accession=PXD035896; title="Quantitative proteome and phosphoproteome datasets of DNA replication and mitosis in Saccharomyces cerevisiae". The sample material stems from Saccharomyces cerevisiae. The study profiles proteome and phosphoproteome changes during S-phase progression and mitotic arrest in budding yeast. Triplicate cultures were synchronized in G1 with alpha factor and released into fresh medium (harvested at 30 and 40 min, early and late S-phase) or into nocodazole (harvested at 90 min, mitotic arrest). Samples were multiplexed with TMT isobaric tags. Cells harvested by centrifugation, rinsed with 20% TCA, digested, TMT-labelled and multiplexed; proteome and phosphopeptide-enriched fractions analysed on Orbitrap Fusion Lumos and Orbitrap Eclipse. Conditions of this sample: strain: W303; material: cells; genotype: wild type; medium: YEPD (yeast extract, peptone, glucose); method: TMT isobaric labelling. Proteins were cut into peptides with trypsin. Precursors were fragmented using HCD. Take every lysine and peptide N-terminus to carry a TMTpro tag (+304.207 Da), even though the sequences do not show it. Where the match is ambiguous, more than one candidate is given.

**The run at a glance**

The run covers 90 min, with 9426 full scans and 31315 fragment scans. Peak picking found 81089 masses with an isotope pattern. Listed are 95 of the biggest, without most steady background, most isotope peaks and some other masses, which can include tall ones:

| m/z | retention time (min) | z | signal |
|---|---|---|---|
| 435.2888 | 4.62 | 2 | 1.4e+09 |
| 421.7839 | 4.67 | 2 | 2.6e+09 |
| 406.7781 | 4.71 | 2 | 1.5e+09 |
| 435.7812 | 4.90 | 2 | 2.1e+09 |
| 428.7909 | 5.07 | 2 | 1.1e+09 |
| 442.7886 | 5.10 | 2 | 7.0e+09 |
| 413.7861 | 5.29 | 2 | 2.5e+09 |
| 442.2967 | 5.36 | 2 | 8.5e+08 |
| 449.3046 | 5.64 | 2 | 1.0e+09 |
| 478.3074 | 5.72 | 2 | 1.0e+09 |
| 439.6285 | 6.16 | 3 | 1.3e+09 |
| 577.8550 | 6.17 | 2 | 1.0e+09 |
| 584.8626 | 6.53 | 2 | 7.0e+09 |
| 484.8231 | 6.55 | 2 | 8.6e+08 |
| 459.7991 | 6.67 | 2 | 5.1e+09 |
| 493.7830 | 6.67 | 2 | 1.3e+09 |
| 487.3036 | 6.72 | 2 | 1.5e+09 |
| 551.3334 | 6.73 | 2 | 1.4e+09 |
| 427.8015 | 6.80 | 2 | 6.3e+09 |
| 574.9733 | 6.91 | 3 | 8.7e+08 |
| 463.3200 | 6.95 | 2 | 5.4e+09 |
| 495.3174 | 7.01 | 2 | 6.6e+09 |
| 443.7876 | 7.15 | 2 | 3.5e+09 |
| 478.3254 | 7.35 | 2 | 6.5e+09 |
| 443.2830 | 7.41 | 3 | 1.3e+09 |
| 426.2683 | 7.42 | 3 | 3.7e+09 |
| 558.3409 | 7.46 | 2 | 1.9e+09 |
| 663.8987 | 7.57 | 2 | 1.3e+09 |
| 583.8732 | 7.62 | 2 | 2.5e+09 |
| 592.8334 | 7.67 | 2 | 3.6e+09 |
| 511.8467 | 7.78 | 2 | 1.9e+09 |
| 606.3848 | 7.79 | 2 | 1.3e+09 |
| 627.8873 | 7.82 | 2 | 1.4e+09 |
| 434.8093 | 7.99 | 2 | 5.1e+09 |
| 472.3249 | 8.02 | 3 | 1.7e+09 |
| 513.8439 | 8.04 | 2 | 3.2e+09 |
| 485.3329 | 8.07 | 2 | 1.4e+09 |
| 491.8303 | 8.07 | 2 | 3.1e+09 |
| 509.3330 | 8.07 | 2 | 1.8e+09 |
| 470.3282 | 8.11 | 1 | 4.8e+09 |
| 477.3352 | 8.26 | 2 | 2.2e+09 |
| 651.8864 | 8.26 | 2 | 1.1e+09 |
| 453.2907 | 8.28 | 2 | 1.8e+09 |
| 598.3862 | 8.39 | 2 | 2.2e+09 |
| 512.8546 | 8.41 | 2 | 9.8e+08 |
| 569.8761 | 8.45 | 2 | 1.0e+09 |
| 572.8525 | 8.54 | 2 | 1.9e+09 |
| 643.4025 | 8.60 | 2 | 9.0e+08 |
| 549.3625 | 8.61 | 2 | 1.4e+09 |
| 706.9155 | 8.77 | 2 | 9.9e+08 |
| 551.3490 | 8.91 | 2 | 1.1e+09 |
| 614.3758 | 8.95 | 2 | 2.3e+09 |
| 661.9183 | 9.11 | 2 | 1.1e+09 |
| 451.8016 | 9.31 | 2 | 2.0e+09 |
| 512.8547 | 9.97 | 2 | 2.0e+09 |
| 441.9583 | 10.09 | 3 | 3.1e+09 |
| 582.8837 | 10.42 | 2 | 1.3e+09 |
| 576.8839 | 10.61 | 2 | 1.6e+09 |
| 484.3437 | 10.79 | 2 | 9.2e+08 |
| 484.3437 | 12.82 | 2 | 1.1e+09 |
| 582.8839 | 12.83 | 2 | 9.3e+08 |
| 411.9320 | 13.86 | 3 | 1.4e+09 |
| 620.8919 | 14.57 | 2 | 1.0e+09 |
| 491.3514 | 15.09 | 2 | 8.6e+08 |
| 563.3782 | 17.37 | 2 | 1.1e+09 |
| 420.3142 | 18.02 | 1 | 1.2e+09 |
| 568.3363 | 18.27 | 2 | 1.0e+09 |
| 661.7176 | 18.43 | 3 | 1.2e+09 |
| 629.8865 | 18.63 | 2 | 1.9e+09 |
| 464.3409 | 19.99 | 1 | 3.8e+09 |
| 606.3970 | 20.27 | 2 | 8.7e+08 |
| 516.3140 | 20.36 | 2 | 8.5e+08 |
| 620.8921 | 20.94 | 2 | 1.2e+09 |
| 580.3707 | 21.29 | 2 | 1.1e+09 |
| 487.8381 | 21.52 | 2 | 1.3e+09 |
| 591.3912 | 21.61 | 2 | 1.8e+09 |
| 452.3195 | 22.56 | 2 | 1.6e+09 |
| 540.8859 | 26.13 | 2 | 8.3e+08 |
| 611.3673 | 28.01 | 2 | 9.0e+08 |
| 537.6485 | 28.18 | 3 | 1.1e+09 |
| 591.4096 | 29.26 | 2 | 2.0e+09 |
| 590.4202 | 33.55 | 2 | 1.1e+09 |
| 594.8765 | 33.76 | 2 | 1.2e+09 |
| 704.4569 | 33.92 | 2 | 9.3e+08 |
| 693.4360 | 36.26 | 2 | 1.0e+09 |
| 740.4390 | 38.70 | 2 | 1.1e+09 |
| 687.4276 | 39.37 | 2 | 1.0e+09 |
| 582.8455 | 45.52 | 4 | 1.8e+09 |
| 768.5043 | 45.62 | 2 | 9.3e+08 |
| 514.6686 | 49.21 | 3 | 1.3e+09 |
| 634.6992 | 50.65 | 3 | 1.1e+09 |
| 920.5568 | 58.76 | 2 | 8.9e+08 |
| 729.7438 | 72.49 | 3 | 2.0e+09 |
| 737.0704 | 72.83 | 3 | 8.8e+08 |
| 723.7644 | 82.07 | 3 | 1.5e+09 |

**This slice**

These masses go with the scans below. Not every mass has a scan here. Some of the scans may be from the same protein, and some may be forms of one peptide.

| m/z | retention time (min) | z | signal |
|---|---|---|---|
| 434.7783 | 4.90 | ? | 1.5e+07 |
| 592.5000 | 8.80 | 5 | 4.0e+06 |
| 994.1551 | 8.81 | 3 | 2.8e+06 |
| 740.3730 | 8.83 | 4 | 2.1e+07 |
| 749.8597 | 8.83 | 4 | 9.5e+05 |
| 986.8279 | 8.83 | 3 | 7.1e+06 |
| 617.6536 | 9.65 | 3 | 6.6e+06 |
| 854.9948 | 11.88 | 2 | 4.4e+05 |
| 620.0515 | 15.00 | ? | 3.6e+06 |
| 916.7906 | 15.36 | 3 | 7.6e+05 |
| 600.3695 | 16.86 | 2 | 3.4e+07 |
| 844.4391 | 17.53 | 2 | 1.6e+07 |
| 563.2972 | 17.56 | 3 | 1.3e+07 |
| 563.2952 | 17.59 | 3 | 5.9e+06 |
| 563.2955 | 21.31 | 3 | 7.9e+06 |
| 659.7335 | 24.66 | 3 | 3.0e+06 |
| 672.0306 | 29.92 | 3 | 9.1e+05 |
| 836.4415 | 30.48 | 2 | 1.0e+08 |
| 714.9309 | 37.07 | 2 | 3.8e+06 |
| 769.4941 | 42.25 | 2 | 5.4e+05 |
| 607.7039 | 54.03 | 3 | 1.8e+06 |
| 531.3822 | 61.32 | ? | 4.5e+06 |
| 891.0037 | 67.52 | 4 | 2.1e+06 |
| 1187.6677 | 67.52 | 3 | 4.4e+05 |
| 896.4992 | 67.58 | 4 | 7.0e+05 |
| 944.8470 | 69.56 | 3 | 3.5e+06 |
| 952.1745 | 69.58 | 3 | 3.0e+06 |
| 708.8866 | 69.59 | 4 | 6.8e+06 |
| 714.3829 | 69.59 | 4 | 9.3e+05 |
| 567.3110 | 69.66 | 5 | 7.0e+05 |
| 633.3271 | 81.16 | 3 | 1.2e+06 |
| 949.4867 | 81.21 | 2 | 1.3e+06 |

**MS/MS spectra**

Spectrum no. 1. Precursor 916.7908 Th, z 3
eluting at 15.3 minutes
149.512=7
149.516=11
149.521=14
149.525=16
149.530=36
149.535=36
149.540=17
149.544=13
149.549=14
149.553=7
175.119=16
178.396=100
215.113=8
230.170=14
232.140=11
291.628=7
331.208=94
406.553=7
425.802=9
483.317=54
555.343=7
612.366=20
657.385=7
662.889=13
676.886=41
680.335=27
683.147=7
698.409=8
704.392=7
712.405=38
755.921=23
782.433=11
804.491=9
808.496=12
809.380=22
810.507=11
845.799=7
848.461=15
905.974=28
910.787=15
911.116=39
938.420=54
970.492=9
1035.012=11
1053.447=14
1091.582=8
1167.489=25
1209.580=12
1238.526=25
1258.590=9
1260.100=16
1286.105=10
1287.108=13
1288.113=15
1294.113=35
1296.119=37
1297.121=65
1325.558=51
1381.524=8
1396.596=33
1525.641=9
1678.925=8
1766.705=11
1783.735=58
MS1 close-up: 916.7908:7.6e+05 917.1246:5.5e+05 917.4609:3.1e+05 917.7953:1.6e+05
Candidate: KLDGSNEASANDEESFDVGR (99%)
Assignments: 331.208 [y3], 1783.735 [y17], 483.317 [b3^2], 938.420 [y8], 1325.558 [y12], 676.886 [b7^2], 911.116 [precursor-NH3^3], 712.405 [b8^2], 1396.596 [y13], 905.974 [b12^2], 680.335 [y6], 1238.526 [y11], 1167.489 [y10], 755.921 [b9^2], 809.380 [y7], 612.366 [b6^2], 175.119 [y1], 848.461 [b11^2], 910.787 [precursor-H2O^3], 1053.447 [y9], 1209.580 [b17^2], 1766.705 [y17-NH3], 232.140 [y2], 782.433 [b10-H2O^2], 1035.012 [b14^2], 425.802 [b2^2], 1525.641 [y14], 970.492 [b13^2], 215.113 [y2-NH3], 555.343 [b5^2]

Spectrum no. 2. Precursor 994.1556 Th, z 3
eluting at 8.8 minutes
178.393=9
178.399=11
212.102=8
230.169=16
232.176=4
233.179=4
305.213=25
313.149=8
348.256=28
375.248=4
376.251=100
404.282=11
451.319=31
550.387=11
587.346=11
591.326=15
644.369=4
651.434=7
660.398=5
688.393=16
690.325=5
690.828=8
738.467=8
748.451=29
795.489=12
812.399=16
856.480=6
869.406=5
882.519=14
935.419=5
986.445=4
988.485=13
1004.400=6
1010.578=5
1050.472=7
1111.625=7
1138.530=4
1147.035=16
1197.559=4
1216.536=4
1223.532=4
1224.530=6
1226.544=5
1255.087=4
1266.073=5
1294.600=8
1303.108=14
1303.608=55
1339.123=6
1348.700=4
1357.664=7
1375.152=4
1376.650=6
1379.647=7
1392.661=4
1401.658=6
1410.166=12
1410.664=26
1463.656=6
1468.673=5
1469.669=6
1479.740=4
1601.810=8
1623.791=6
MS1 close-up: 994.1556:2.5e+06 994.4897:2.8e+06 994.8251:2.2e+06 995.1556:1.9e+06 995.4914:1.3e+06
Candidate: unknown

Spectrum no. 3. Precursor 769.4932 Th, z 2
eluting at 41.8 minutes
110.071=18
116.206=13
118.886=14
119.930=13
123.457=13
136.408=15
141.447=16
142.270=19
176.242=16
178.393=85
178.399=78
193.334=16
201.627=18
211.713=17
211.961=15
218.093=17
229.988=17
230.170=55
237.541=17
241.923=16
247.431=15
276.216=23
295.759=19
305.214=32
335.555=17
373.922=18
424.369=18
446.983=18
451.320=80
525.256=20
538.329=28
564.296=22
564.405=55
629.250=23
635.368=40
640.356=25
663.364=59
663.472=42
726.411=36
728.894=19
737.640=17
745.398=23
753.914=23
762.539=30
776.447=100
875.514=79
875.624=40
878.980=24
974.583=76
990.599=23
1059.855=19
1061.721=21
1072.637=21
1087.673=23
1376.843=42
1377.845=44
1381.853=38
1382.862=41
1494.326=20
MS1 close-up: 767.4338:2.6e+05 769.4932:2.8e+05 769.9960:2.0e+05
Candidate: GDSVIVVLK (99%)
Assignments: 776.447 [b5], 451.320 [y1], 875.514 [b6], 974.583 [b7], 663.364 [b4], 564.405 [y2], 663.472 [y3], 875.624 [y5], 635.368 [a4], 305.214 [intact tag], 762.539 [y4], 1087.673 [b8], 564.296 [b3], 1061.721 [y7]

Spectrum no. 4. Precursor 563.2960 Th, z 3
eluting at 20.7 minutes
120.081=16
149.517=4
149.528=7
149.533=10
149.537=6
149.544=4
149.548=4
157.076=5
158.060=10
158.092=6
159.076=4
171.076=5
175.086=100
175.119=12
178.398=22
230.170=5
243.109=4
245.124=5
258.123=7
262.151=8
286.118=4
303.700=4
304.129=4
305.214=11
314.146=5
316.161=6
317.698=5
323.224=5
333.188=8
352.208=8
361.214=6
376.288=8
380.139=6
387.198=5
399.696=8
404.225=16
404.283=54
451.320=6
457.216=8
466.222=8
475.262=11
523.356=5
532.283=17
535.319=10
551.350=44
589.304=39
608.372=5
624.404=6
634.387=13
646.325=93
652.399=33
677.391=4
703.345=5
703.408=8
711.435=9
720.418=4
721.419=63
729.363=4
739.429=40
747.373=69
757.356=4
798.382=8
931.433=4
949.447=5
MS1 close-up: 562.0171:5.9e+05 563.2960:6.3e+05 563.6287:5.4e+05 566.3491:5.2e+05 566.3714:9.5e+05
Candidate: VFTSW(ox)TGGGAAASR (90%)
Assignments: 646.325 [y8], 747.373 [y9], 721.419 [b4-H2O], 404.283 [b1], 551.350 [b2], 739.429 [b4], 589.304 [y7], 652.399 [b3], 532.283 [y6], 404.225 [y4], 120.081 [imm. F], 634.387 [b3-H2O], 175.119 [y1], 475.262 [y5], 305.214 [intact tag], 711.435 [a4], 466.222 [y10-H2O^2], 333.188 [y3], 376.288 [a1], 262.151 [y2], 624.404 [a3], 316.161 [y3-NH3], 158.092 [y1-NH3], 523.356 [a2], 949.447 [y10], 245.124 [y2-NH3], 387.198 [y4-NH3], 243.109 [GGGA internal], 286.118 [W(ox)T-H2O internal], 304.129 [W(ox)T internal], 159.076 [TG internal], 931.433 [y10-H2O], 729.363 [y9-H2O]

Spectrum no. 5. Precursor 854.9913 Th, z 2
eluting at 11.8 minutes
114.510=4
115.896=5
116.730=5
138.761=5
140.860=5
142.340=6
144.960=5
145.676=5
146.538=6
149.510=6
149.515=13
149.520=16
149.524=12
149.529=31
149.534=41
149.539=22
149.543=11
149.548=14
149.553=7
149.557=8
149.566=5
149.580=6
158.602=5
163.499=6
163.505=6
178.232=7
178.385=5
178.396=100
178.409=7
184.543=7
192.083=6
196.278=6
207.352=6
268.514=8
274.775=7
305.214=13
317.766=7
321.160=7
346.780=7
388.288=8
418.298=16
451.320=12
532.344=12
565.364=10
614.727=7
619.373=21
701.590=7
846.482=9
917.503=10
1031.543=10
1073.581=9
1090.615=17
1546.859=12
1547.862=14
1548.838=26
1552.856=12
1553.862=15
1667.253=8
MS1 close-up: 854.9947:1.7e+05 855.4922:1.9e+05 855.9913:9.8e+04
Candidate: LNSPNSNINK (99%)
Assignments: 619.373 [b3], 1090.615 [y7], 418.298 [b1], 305.214 [intact tag], 532.344 [b2], 451.320 [y1], 565.364 [y2], 1031.543 [b7], 917.503 [b6], 1073.581 [y7-NH3], 846.482 [precursor-NH3^2]

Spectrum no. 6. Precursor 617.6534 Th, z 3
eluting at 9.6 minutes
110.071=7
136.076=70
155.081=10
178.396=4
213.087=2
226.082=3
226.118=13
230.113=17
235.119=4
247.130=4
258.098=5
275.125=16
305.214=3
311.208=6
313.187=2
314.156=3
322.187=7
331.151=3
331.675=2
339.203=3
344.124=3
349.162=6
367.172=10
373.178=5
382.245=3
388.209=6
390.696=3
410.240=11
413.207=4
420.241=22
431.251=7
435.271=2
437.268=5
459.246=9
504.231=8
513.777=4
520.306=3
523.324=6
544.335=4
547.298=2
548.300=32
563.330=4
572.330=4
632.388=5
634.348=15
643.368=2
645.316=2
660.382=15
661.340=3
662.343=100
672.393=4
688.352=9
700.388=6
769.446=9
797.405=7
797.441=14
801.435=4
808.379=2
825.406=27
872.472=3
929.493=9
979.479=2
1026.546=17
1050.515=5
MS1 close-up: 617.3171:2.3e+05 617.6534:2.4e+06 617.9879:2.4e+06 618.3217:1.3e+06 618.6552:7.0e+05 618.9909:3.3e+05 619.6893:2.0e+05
Candidate: DQNYPGAIAIHHPN (99%)
Assignments: 662.343 [b3], 136.076 [imm. Y], 548.300 [b2], 825.406 [b4], 420.241 [b1], 1026.546 [y10], 230.113 [y2], 275.125 [HH internal], 634.348 [a3], 226.118 [PGA internal], 410.240 [PGAIA internal], 367.172 [y3], 155.081 [PG internal], 929.493 [y9], 459.246 [AIHH internal], 688.352 [y6], 504.231 [y4], 797.405 [a4], 322.187 [AIH internal], 110.071 [imm. H], 388.209 [IHH internal], 349.162 [y3-H2O], 523.324 [PGAIAI internal], 1050.515 [b7], 801.435 [y7], 235.119 [HP internal], 513.777 [y10^2], 247.130 [HH-CO internal], 339.203 [PGAI internal], 872.472 [y8], 520.306 [a2], 305.214 [intact tag], 979.479 [b6], 435.271 [IAIH internal], 313.187 [GAIA internal], 213.087 [y2-NH3], 808.379 [b4-NH3], 645.316 [b3-NH3]

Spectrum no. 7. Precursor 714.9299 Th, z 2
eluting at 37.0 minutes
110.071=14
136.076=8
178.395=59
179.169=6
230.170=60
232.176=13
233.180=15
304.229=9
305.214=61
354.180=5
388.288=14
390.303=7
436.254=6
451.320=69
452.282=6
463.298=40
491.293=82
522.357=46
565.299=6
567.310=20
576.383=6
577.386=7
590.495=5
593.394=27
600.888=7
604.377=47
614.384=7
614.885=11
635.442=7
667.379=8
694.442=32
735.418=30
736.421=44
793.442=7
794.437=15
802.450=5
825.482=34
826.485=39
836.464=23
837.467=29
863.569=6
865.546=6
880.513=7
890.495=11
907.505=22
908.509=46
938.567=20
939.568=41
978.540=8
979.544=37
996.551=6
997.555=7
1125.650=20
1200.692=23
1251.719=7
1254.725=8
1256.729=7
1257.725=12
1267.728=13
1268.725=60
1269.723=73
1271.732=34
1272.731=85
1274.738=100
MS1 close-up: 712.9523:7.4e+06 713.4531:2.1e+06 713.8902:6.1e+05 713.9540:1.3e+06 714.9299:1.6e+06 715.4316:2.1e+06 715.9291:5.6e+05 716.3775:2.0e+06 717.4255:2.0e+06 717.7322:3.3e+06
Candidate: WIMTAAK (99%)
Assignments: 491.293 [b1], 451.320 [y1], 305.214 [intact tag], 604.377 [b2], 522.357 [y2], 463.298 [a1], 825.482 [y5], 694.442 [y4], 735.418 [b3], 593.394 [y3], 836.464 [b4], 907.505 [b5], 938.567 [y6], 978.540 [b6], 576.383 [a2]

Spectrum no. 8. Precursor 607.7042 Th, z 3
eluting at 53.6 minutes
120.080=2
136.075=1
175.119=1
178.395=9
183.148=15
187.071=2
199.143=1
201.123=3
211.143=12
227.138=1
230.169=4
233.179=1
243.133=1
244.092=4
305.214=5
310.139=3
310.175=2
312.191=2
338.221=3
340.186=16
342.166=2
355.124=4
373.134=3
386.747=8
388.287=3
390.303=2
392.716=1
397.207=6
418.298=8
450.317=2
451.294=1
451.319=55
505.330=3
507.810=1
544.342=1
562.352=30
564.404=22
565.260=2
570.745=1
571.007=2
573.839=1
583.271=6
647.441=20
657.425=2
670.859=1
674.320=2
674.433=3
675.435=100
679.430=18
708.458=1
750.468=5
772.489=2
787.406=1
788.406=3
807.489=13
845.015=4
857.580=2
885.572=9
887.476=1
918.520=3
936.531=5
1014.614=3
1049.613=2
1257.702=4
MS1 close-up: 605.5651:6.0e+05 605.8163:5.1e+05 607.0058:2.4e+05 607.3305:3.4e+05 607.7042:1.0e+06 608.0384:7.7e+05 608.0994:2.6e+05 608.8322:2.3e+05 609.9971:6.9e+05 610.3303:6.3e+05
Candidate: LSGLPLEGADIK (99%)
Assignments: 675.435 [b4], 451.319 [y1], 562.352 [b3], 564.404 [y2], 647.441 [a4], 679.430 [y3], 340.186 [PLE internal], 183.148 [LP-CO internal], 807.489 [y5], 211.143 [LP internal], 885.572 [b6], 418.298 [b1], 397.207 [PLEG internal], 583.271 [PLEGAD internal], 750.468 [y4], 936.531 [y6], 305.214 [intact tag], 1257.702 [b10], 244.092 [GAD internal], 505.330 [b2], 373.134 [EGAD internal], 1014.614 [b7], 918.520 [y6-H2O], 390.303 [a1], 187.071 [EG internal], 657.425 [b4-H2O], 857.580 [a6], 1049.613 [y7], 772.489 [b5], 544.342 [b3-H2O], 243.133 [LE internal], 573.839 [y8^2]

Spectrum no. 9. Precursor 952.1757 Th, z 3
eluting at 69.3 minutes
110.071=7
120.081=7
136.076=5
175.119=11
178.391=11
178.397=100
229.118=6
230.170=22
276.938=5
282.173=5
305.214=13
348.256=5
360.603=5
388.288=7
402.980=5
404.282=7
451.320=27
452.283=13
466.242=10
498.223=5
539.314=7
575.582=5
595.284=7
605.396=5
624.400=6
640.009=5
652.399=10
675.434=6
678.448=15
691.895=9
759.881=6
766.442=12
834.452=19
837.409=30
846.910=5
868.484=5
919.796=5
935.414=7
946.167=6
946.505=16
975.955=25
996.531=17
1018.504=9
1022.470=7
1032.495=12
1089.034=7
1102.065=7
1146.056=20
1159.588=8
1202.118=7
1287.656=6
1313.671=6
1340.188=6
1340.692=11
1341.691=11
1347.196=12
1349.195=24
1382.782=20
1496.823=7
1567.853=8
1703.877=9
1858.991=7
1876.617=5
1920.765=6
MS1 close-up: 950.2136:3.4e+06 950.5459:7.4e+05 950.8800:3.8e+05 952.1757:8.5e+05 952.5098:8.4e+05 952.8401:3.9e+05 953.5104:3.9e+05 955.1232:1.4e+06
Candidate: FSLNTEYQANPETELINLK with a sodium ion in place of a proton (+21.982 Da) (unlocalised) (90%)
Assignments: 451.320 [y1], 1382.782 [y9], 996.531 [b6], 946.505 [precursor-NH3^3], 678.448 [y3], 305.214 [intact tag], 452.283 [b1], 766.442 [b4], 1341.691 [b9-H2O iso1], 1340.692 [b9-H2O], 652.399 [b3], 691.895 [y9^2], 1567.853 [y11], 1159.588 [b7], 1496.823 [y10], 1102.065 [y16^2], 539.314 [b2], 1202.118 [y18^2], 120.081 [imm. F], 1858.991 [y13], 1287.656 [b8], 946.167 [precursor-H2O^3], 624.400 [a3], 136.076 [imm. Y]

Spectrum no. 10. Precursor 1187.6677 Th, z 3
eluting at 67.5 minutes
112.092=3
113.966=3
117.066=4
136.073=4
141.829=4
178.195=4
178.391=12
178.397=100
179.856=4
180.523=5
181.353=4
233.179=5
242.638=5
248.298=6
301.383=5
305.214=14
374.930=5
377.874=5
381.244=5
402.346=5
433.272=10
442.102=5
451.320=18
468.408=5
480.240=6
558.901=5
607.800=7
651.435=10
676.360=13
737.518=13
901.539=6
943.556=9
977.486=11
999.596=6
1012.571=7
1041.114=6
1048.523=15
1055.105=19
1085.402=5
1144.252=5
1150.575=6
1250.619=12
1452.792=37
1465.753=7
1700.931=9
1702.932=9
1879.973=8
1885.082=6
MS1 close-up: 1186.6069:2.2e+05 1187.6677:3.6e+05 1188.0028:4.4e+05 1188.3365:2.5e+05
Candidate: QQDETAATTITVIKPTLETMETVK (90%)
Assignments: 1452.792 [y10], 1055.105 [b14^2], 451.320 [y1], 1048.523 [b7], 305.214 [intact tag], 676.360 [b3], 1250.619 [b9], 977.486 [b6], 433.272 [b1], 651.435 [y3], 1012.571 [y6], 1885.082 [y11], 999.596 [y12^2]

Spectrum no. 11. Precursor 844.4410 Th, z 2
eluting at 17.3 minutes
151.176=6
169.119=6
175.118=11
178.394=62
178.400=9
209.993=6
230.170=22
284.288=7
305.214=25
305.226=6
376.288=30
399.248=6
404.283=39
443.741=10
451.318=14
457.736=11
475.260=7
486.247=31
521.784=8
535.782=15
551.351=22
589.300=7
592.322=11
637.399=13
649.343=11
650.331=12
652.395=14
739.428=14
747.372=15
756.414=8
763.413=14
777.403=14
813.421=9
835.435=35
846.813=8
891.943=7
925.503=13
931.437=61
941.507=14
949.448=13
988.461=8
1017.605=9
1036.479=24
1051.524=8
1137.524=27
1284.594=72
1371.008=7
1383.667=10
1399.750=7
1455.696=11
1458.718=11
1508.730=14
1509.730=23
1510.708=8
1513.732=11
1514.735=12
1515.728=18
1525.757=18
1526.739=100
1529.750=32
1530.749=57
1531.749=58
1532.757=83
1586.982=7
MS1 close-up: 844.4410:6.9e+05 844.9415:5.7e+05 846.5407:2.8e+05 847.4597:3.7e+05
Same neutral mass as scan 4, in a different charge state, but 3 min earlier. The peaks in common include that scan's b2, b3, b4, y1, y5, y7, y9 and y10.
Candidate: VFTSW(ox)TGGGAAASR (90%)
Assignments: 1284.594 [y13], 931.437 [y10-H2O], 404.283 [b1], 835.435 [precursor-H2O^2], 376.288 [a1], 1137.524 [y12], 305.214 [intact tag], 1036.479 [y11], 551.351 [b2], 747.372 [y9], 652.395 [b3], 739.428 [b4], 941.507 [b5], 949.448 [y10], 175.118 [y1], 475.260 [y5], 589.300 [y7]

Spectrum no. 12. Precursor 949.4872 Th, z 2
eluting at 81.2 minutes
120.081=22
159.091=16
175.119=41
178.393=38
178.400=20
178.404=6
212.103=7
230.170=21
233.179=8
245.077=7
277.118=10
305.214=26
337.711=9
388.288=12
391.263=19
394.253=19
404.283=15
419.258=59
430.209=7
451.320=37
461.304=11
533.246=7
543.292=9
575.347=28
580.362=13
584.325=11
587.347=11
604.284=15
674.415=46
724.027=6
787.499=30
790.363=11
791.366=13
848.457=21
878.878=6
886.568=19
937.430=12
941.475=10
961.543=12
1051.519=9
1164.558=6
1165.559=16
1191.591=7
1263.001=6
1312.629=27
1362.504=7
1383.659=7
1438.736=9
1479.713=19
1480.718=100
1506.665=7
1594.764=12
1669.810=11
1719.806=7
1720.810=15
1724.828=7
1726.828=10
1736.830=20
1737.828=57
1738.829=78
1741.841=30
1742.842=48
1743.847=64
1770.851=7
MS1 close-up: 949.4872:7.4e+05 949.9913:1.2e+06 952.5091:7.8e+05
Candidate: NPAFNLFWAGWDR (99%)
Assignments: 419.258 [b1], 175.119 [y1], 305.214 [intact tag], 120.081 [imm. F], 848.457 [b5], 1479.713 [y12], 391.263 [a1], 159.091 [imm. W], 604.284 [y5], 937.430 [y7], 961.543 [b6], 790.363 [y6], 587.347 [b3], 543.292 [PAFNL internal], 430.209 [PAFN internal], 533.246 [y4], 1164.558 [y9]

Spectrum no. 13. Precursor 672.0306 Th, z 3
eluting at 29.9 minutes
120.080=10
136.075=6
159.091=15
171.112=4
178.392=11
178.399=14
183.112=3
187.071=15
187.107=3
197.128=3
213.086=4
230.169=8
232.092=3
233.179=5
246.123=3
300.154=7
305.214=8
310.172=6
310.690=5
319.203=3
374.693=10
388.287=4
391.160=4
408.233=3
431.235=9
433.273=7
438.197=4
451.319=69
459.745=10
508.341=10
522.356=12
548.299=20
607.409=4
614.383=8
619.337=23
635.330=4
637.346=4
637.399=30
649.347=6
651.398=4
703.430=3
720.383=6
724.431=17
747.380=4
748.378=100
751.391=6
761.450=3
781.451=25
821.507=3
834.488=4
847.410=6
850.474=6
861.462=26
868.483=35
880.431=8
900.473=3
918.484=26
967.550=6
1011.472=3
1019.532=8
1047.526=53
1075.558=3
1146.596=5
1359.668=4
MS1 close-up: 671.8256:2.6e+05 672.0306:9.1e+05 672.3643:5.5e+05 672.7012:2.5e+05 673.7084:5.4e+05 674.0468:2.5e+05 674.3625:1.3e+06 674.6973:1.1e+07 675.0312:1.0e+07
Candidate: QDAELGEVSGSWK (99%)
Assignments: 748.378 [b4], 451.319 [y1], 1047.526 [b7], 868.483 [y5], 637.399 [y2], 918.484 [b6], 861.462 [b5], 781.451 [y4], 619.337 [b3], 548.299 [b2], 724.431 [y3], 187.071 [DA internal], 159.091 [imm. W], 305.214 [intact tag], 1019.532 [a7], 433.273 [b1], 300.154 [ELG internal], 967.550 [y6], 720.383 [a4], 850.474 [y5-H2O], 1146.596 [b8], 310.690 [y2-NH3^2], 171.112 [LG internal], 1359.668 [b11-H2O], 900.473 [b6-H2O], 319.203 [y2^2], 187.107 [VS internal], 232.092 [SGS internal]

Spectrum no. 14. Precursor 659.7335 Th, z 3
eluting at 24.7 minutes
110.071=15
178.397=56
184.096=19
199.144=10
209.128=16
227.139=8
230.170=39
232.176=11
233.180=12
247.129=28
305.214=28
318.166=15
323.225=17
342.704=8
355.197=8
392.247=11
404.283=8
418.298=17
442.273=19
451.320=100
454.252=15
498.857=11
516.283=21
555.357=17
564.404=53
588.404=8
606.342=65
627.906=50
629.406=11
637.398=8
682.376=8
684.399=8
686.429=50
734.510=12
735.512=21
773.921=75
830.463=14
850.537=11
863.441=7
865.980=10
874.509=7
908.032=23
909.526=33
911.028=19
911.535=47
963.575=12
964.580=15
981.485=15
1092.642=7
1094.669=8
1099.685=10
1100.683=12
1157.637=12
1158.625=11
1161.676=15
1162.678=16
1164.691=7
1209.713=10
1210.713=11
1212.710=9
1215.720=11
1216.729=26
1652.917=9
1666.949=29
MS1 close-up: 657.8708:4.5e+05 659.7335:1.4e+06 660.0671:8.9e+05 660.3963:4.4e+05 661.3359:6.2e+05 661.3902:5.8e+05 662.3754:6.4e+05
Candidate: SVDPYDLKK (40%) or anything else (60%)
Assignments: 451.320 [y1], 606.342 [b3], 686.429 [y6^2], 305.214 [intact tag], 981.485 [b6], 498.857 [y3^2], 392.247 [b1]

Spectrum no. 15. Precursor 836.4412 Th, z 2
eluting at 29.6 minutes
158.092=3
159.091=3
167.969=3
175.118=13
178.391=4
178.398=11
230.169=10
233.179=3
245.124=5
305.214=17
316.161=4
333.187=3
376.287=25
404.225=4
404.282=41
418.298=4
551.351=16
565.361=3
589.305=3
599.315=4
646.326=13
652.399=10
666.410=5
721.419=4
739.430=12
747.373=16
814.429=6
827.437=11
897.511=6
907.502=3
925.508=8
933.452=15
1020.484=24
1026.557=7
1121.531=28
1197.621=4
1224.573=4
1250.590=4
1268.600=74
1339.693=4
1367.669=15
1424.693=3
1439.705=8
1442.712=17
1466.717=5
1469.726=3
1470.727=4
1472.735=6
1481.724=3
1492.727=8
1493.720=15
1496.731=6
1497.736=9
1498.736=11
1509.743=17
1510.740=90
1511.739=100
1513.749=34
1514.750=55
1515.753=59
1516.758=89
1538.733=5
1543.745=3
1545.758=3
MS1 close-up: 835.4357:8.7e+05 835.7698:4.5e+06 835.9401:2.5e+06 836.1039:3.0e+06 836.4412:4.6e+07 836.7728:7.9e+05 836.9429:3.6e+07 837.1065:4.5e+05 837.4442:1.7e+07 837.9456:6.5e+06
Relative to scan 4, the neutral mass is about 16.00 Da lighter. The peaks in common include scan 4's b3, b4, y1, y3, y4, y7, y8 and y9. Shifted by that mass: that scan's y10 to 933.452.
Candidate: VFTSWTGGGAAASR (99%)
Assignments: 1268.600 [y13], 404.282 [b1], 1121.531 [y12], 376.287 [a1], 1020.484 [y11], 305.214 [intact tag], 747.373 [y9], 551.351 [b2], 933.452 [y10], 646.326 [y8], 175.118 [y1], 739.430 [b4], 827.437 [precursor-H2O^2], 652.399 [b3], 925.508 [b5], 1026.557 [b6], 897.511 [a5], 245.124 [y2-NH3], 1197.621 [b9], 1339.693 [b11], 404.225 [y4], 721.419 [b4-H2O], 316.161 [y3-NH3], 1250.590 [y13-H2O], 333.187 [y3], 158.092 [y1-NH3], 589.305 [y7], 159.091 [imm. W], 907.502 [b5-H2O]

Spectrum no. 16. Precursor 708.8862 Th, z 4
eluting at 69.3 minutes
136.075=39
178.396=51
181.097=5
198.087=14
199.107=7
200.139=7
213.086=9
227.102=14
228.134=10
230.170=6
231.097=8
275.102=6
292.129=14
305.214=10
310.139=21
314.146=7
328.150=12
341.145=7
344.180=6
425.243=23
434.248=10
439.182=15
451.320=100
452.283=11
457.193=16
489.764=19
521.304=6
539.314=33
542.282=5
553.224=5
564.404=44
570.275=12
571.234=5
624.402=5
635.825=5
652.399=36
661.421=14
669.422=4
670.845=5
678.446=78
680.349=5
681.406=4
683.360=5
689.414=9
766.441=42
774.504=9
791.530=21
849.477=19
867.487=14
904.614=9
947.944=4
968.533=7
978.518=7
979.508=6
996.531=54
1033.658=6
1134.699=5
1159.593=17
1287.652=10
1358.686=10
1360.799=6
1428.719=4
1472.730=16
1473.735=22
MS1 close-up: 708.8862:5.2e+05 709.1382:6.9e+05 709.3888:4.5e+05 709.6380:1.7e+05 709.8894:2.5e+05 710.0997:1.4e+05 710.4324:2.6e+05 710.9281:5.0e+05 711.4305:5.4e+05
Relative to scan 9, this peptide measures about 21.99 Da lighter. The peaks in common include scan 9's b2, b3, b4, b6, b7, b8, y1 and y3. Moved by the same mass: scan 9's y9 to 1360.799.
Candidate: FSLNTEYQANPETELINLK (99%)
Assignments: 451.320 [y1], 678.446 [y3], 996.531 [b6], 564.404 [y2], 766.441 [b4], 136.075 [imm. Y], 652.399 [b3], 539.314 [b2], 1473.735 [b10 iso1], 791.530 [y4], 310.139 [PET-H2O internal], 849.477 [b5-H2O], 1159.593 [b7], 457.193 [PETE internal], 1472.730 [b10], 867.487 [b5], 292.129 [YQ internal], 661.421 [y3-NH3], 227.102 [PE internal], 570.275 [PETEL internal], 328.150 [PET internal], 452.283 [b1], 305.214 [intact tag], 1287.652 [b8], 1358.686 [b9], 228.134 [LN internal], 774.504 [y4-NH3], 904.614 [y5], 213.086 [TE-H2O internal], 231.097 [TE internal], 199.107 [PE-CO internal], 200.139 [LN-CO internal], 314.146 [QAN internal], 968.533 [a6], 341.145 [NPE internal], 978.518 [b6-H2O], 1033.658 [y6], 521.304 [b2-H2O], 344.180 [TEL internal], 979.508 [b6-NH3], 1360.799 [y9], 624.402 [a3], 683.360 [PETELI internal], 1134.699 [y7]

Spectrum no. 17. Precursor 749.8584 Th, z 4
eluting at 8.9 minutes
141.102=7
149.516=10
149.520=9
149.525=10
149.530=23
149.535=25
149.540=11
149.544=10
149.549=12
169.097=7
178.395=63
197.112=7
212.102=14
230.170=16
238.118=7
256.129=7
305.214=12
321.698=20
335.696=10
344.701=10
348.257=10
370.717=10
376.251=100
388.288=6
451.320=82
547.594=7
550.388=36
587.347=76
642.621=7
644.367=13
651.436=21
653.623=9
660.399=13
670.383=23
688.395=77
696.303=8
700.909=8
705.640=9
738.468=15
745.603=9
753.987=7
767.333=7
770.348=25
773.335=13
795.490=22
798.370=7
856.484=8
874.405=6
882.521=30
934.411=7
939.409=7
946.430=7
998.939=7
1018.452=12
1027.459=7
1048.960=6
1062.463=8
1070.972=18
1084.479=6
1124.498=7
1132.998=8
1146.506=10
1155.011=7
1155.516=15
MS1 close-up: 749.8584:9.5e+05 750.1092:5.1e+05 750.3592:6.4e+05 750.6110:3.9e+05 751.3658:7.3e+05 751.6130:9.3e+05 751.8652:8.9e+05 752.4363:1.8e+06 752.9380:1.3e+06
Candidate: APNTPASGANGDGSMSQTQSGSTVK plus a calcium ion in place of two protons (+37.947 Da), site not determined (90%)
Assignments: 376.251 [b1], 451.320 [y1], 688.395 [b4], 587.347 [b3], 550.388 [y2], 882.521 [y6], 670.383 [b4-H2O], 795.490 [y5], 651.436 [y3], 1070.972 [y19^2], 738.468 [y4], 1155.516 [y21^2 iso1], 212.102 [PN internal], 660.399 [a4], 1018.452 [y18-H2O^2], 305.214 [intact tag], 1146.506 [y21-NH3^2], 348.257 [a1], 745.603 [precursor-NH3^4], 856.484 [b6], 1062.463 [y19-NH3^2], 256.129 [PAS internal], 1027.459 [y18^2], 169.097 [PA internal], 141.102 [PA-CO internal], 998.939 [y17^2], 238.118 [PAS-H2O internal], 1155.011 [y21^2]

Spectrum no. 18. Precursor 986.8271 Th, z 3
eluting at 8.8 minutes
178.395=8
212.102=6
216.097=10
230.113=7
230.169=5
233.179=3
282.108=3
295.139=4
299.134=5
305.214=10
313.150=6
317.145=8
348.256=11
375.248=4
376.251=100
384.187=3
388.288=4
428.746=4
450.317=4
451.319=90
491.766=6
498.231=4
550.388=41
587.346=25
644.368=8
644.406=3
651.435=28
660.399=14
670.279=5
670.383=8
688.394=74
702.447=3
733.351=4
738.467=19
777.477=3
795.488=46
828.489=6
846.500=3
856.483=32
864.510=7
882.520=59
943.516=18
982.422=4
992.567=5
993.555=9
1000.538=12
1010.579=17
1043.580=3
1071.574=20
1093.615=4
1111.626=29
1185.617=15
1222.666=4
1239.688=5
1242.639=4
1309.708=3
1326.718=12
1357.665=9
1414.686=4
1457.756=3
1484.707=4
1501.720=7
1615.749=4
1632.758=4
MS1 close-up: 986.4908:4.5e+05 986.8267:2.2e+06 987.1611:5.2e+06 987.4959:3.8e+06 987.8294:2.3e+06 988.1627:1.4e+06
Compared with scan 17, the neutral mass is about 37.95 Da lighter. Recurring here: that scan's b4, b6, y1, y2, y3, y4, y5 and y6.
Candidate: APNTPASGANGDGSMSQTQSGSTVK (99%)
Assignments: 376.251 [b1], 451.319 [y1], 688.394 [b4], 882.520 [y6], 795.488 [y5], 550.388 [y2], 856.483 [b6], 1111.626 [y8], 651.435 [y3], 587.346 [b3], 1071.574 [b9], 738.467 [y4], 943.516 [b7], 1010.579 [y7], 1185.617 [b10], 660.399 [a4], 1326.718 [y10], 1000.538 [b8], 348.256 [a1], 305.214 [intact tag], 216.097 [NT internal], 993.555 [y7-NH3], 1357.665 [b12], 670.383 [b4-H2O], 317.145 [SQT internal], 864.510 [y6-H2O], 1501.720 [b14], 230.113 [QT internal], 313.150 [PNT internal], 212.102 [PN internal], 828.489 [a6], 1239.688 [y9], 299.134 [SQT-H2O internal], 992.567 [y7-H2O], 1242.639 [b11], 1414.686 [b13], 1222.666 [y9-NH3], 1093.615 [y8-H2O], 1632.758 [b15], 498.231 [PASGAN internal], 295.139 [PNT-H2O internal], 777.477 [y5-H2O], 1043.580 [a9], 1457.756 [y11], 384.187 [NTPA internal]

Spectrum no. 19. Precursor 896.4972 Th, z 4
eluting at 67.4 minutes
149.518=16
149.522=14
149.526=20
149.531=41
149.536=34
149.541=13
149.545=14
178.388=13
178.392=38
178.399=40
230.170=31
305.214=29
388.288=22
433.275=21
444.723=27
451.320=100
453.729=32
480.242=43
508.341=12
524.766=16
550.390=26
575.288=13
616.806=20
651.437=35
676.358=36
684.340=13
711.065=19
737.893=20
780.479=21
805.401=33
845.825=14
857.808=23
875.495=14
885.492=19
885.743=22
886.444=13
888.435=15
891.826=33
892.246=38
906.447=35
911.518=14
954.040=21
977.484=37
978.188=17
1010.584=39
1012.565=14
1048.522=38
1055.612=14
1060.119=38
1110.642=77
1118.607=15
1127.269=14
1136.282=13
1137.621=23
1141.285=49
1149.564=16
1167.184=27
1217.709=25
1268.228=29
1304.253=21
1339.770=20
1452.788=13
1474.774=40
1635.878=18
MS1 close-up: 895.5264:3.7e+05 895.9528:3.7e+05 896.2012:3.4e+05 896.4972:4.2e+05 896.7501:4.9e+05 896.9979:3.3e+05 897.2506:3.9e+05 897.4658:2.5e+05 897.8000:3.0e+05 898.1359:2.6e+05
Compared with scan 10, the neutral mass is about 21.98 Da heavier. Recurring here: scan 10's b1, b3, b6, b7, y1, y3 and y6. Moved by the same mass, divided by the ion's charge: that scan's y10 to 1474.774, y12^2 to 1010.584.
Candidate: QQDETAATTITVIKPTLETMETVK, carrying a sodium ion in place of a proton (+21.982 Da) at an undetermined site (90%)
Assignments: 451.320 [y1], 1110.642 [y14^2], 1474.774 [y10], 1010.584 [y12^2], 1048.522 [b7], 892.246 [precursor-NH3^4], 1060.119 [y13^2], 977.484 [b6], 676.358 [b3], 906.447 [b5], 651.437 [y3], 805.401 [b4], 305.214 [intact tag], 1268.228 [y17^2], 1167.184 [y15^2], 550.390 [y2], 1217.709 [y16^2], 954.040 [y11^2], 433.275 [b1], 780.479 [y4], 737.893 [y10^2], 1149.564 [b8], 888.435 [b5-H2O], 845.825 [y17^3], 911.518 [y5], 1012.565 [y6]

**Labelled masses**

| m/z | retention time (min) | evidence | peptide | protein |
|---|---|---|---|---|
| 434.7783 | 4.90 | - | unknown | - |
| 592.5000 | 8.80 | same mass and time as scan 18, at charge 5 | APNTPASGANGDGSMSQTQSGSTVK | Protease 1 (P15636) of Achromobacter lyticus, a contaminant |
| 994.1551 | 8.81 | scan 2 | unknown | - |
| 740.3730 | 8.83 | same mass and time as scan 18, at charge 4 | APNTPASGANGDGSMSQTQSGSTVK | Protease 1 (P15636) of Achromobacter lyticus, a contaminant |
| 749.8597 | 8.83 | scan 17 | APNTPASGANGDGSMSQTQSGSTVK plus a calcium ion in place of two protons (+37.947 Da), site not determined | Protease 1 (P15636) of Achromobacter lyticus, a contaminant |
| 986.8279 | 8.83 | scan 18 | APNTPASGANGDGSMSQTQSGSTVK | Protease 1 (P15636) of Achromobacter lyticus, a contaminant |
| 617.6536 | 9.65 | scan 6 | DQNYPGAIAIHHPN | Protease 1 (P15636) of Achromobacter lyticus, a contaminant |
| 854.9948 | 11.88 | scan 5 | LNSPNSNINK | CYC8 |
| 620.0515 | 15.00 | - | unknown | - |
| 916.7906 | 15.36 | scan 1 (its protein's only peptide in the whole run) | KLDGSNEASANDEESFDVGR | RPA190 (rests on one peptide) |
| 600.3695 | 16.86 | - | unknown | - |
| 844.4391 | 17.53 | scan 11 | VFTSW(ox)TGGGAAASR | Protease 1 (P15636) of Achromobacter lyticus, a contaminant |
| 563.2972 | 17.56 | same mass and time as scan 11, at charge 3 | VFTSW(ox)TGGGAAASR | Protease 1 (P15636) of Achromobacter lyticus, a contaminant |
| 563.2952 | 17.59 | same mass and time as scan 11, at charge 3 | VFTSW(ox)TGGGAAASR | Protease 1 (P15636) of Achromobacter lyticus, a contaminant |
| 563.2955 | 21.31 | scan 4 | VFTSW(ox)TGGGAAASR | Protease 1 (P15636) of Achromobacter lyticus, a contaminant |
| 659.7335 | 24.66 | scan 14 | SVDPYDLKK (only a guess) | RBL2, if the peptide is right |
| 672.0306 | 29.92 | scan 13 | QDAELGEVSGSWK | GTF1 |
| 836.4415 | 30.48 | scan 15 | VFTSWTGGGAAASR | Protease 1 (P15636) of Achromobacter lyticus, a contaminant |
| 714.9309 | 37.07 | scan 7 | WIMTAAK | SUC2 |
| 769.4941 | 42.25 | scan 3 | GDSVIVVLK | SMD2 |
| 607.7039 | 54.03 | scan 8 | LSGLPLEGADIK | GTF1 |
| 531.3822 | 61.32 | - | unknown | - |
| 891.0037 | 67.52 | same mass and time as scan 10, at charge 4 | QQDETAATTITVIKPTLETMETVK | CYC8 |
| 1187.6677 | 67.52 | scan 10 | QQDETAATTITVIKPTLETMETVK | CYC8 |
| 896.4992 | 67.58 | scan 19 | QQDETAATTITVIKPTLETMETVK plus a sodium ion in place of a proton (+21.982 Da), site not determined | CYC8 |
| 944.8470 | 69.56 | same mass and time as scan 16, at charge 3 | FSLNTEYQANPETELINLK | SUC2 |
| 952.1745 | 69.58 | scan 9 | FSLNTEYQANPETELINLK with a sodium ion in place of a proton (+21.982 Da); the site is not settled | SUC2 |
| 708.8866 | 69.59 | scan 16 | FSLNTEYQANPETELINLK | SUC2 |
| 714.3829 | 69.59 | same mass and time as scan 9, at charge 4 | FSLNTEYQANPETELINLK with a sodium ion in place of a proton (+21.982 Da); the site is not settled | SUC2 |
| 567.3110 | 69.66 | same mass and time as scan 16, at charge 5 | FSLNTEYQANPETELINLK | SUC2 |
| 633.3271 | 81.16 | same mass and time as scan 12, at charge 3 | NPAFNLFWAGWDR | Protease 1 (P15636) of Achromobacter lyticus, a contaminant |
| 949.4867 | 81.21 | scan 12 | NPAFNLFWAGWDR | Protease 1 (P15636) of Achromobacter lyticus, a contaminant |

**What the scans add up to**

- Scans 4, 6, 11, 12, 15, 17 and 18: 4 peptides of Protease 1 (P15636, Achromobacter lyticus), a common contaminant. These scans cover residues 287-311, 329-341, 343-356 and 435-448 of its 653 residues.
- Scans 5, 10 and 19: 2 peptides of General transcriptional corepressor CYC8 (CYC8, P14922). These scans cover residues 739-748 and 904-927 of its 966 residues.
- Scans 7, 9 and 16: 2 peptides of Invertase 2 (SUC2, P00724). These scans cover residues 183-189 and 332-350 of its 532 residues.
- Scans 8 and 13: 2 peptides of Glutamyl-tRNA(Gln) amidotransferase subunit F, mitochondrial (GTF1, P53260). These scans cover residues 80-91 and 147-159 of its 183 residues.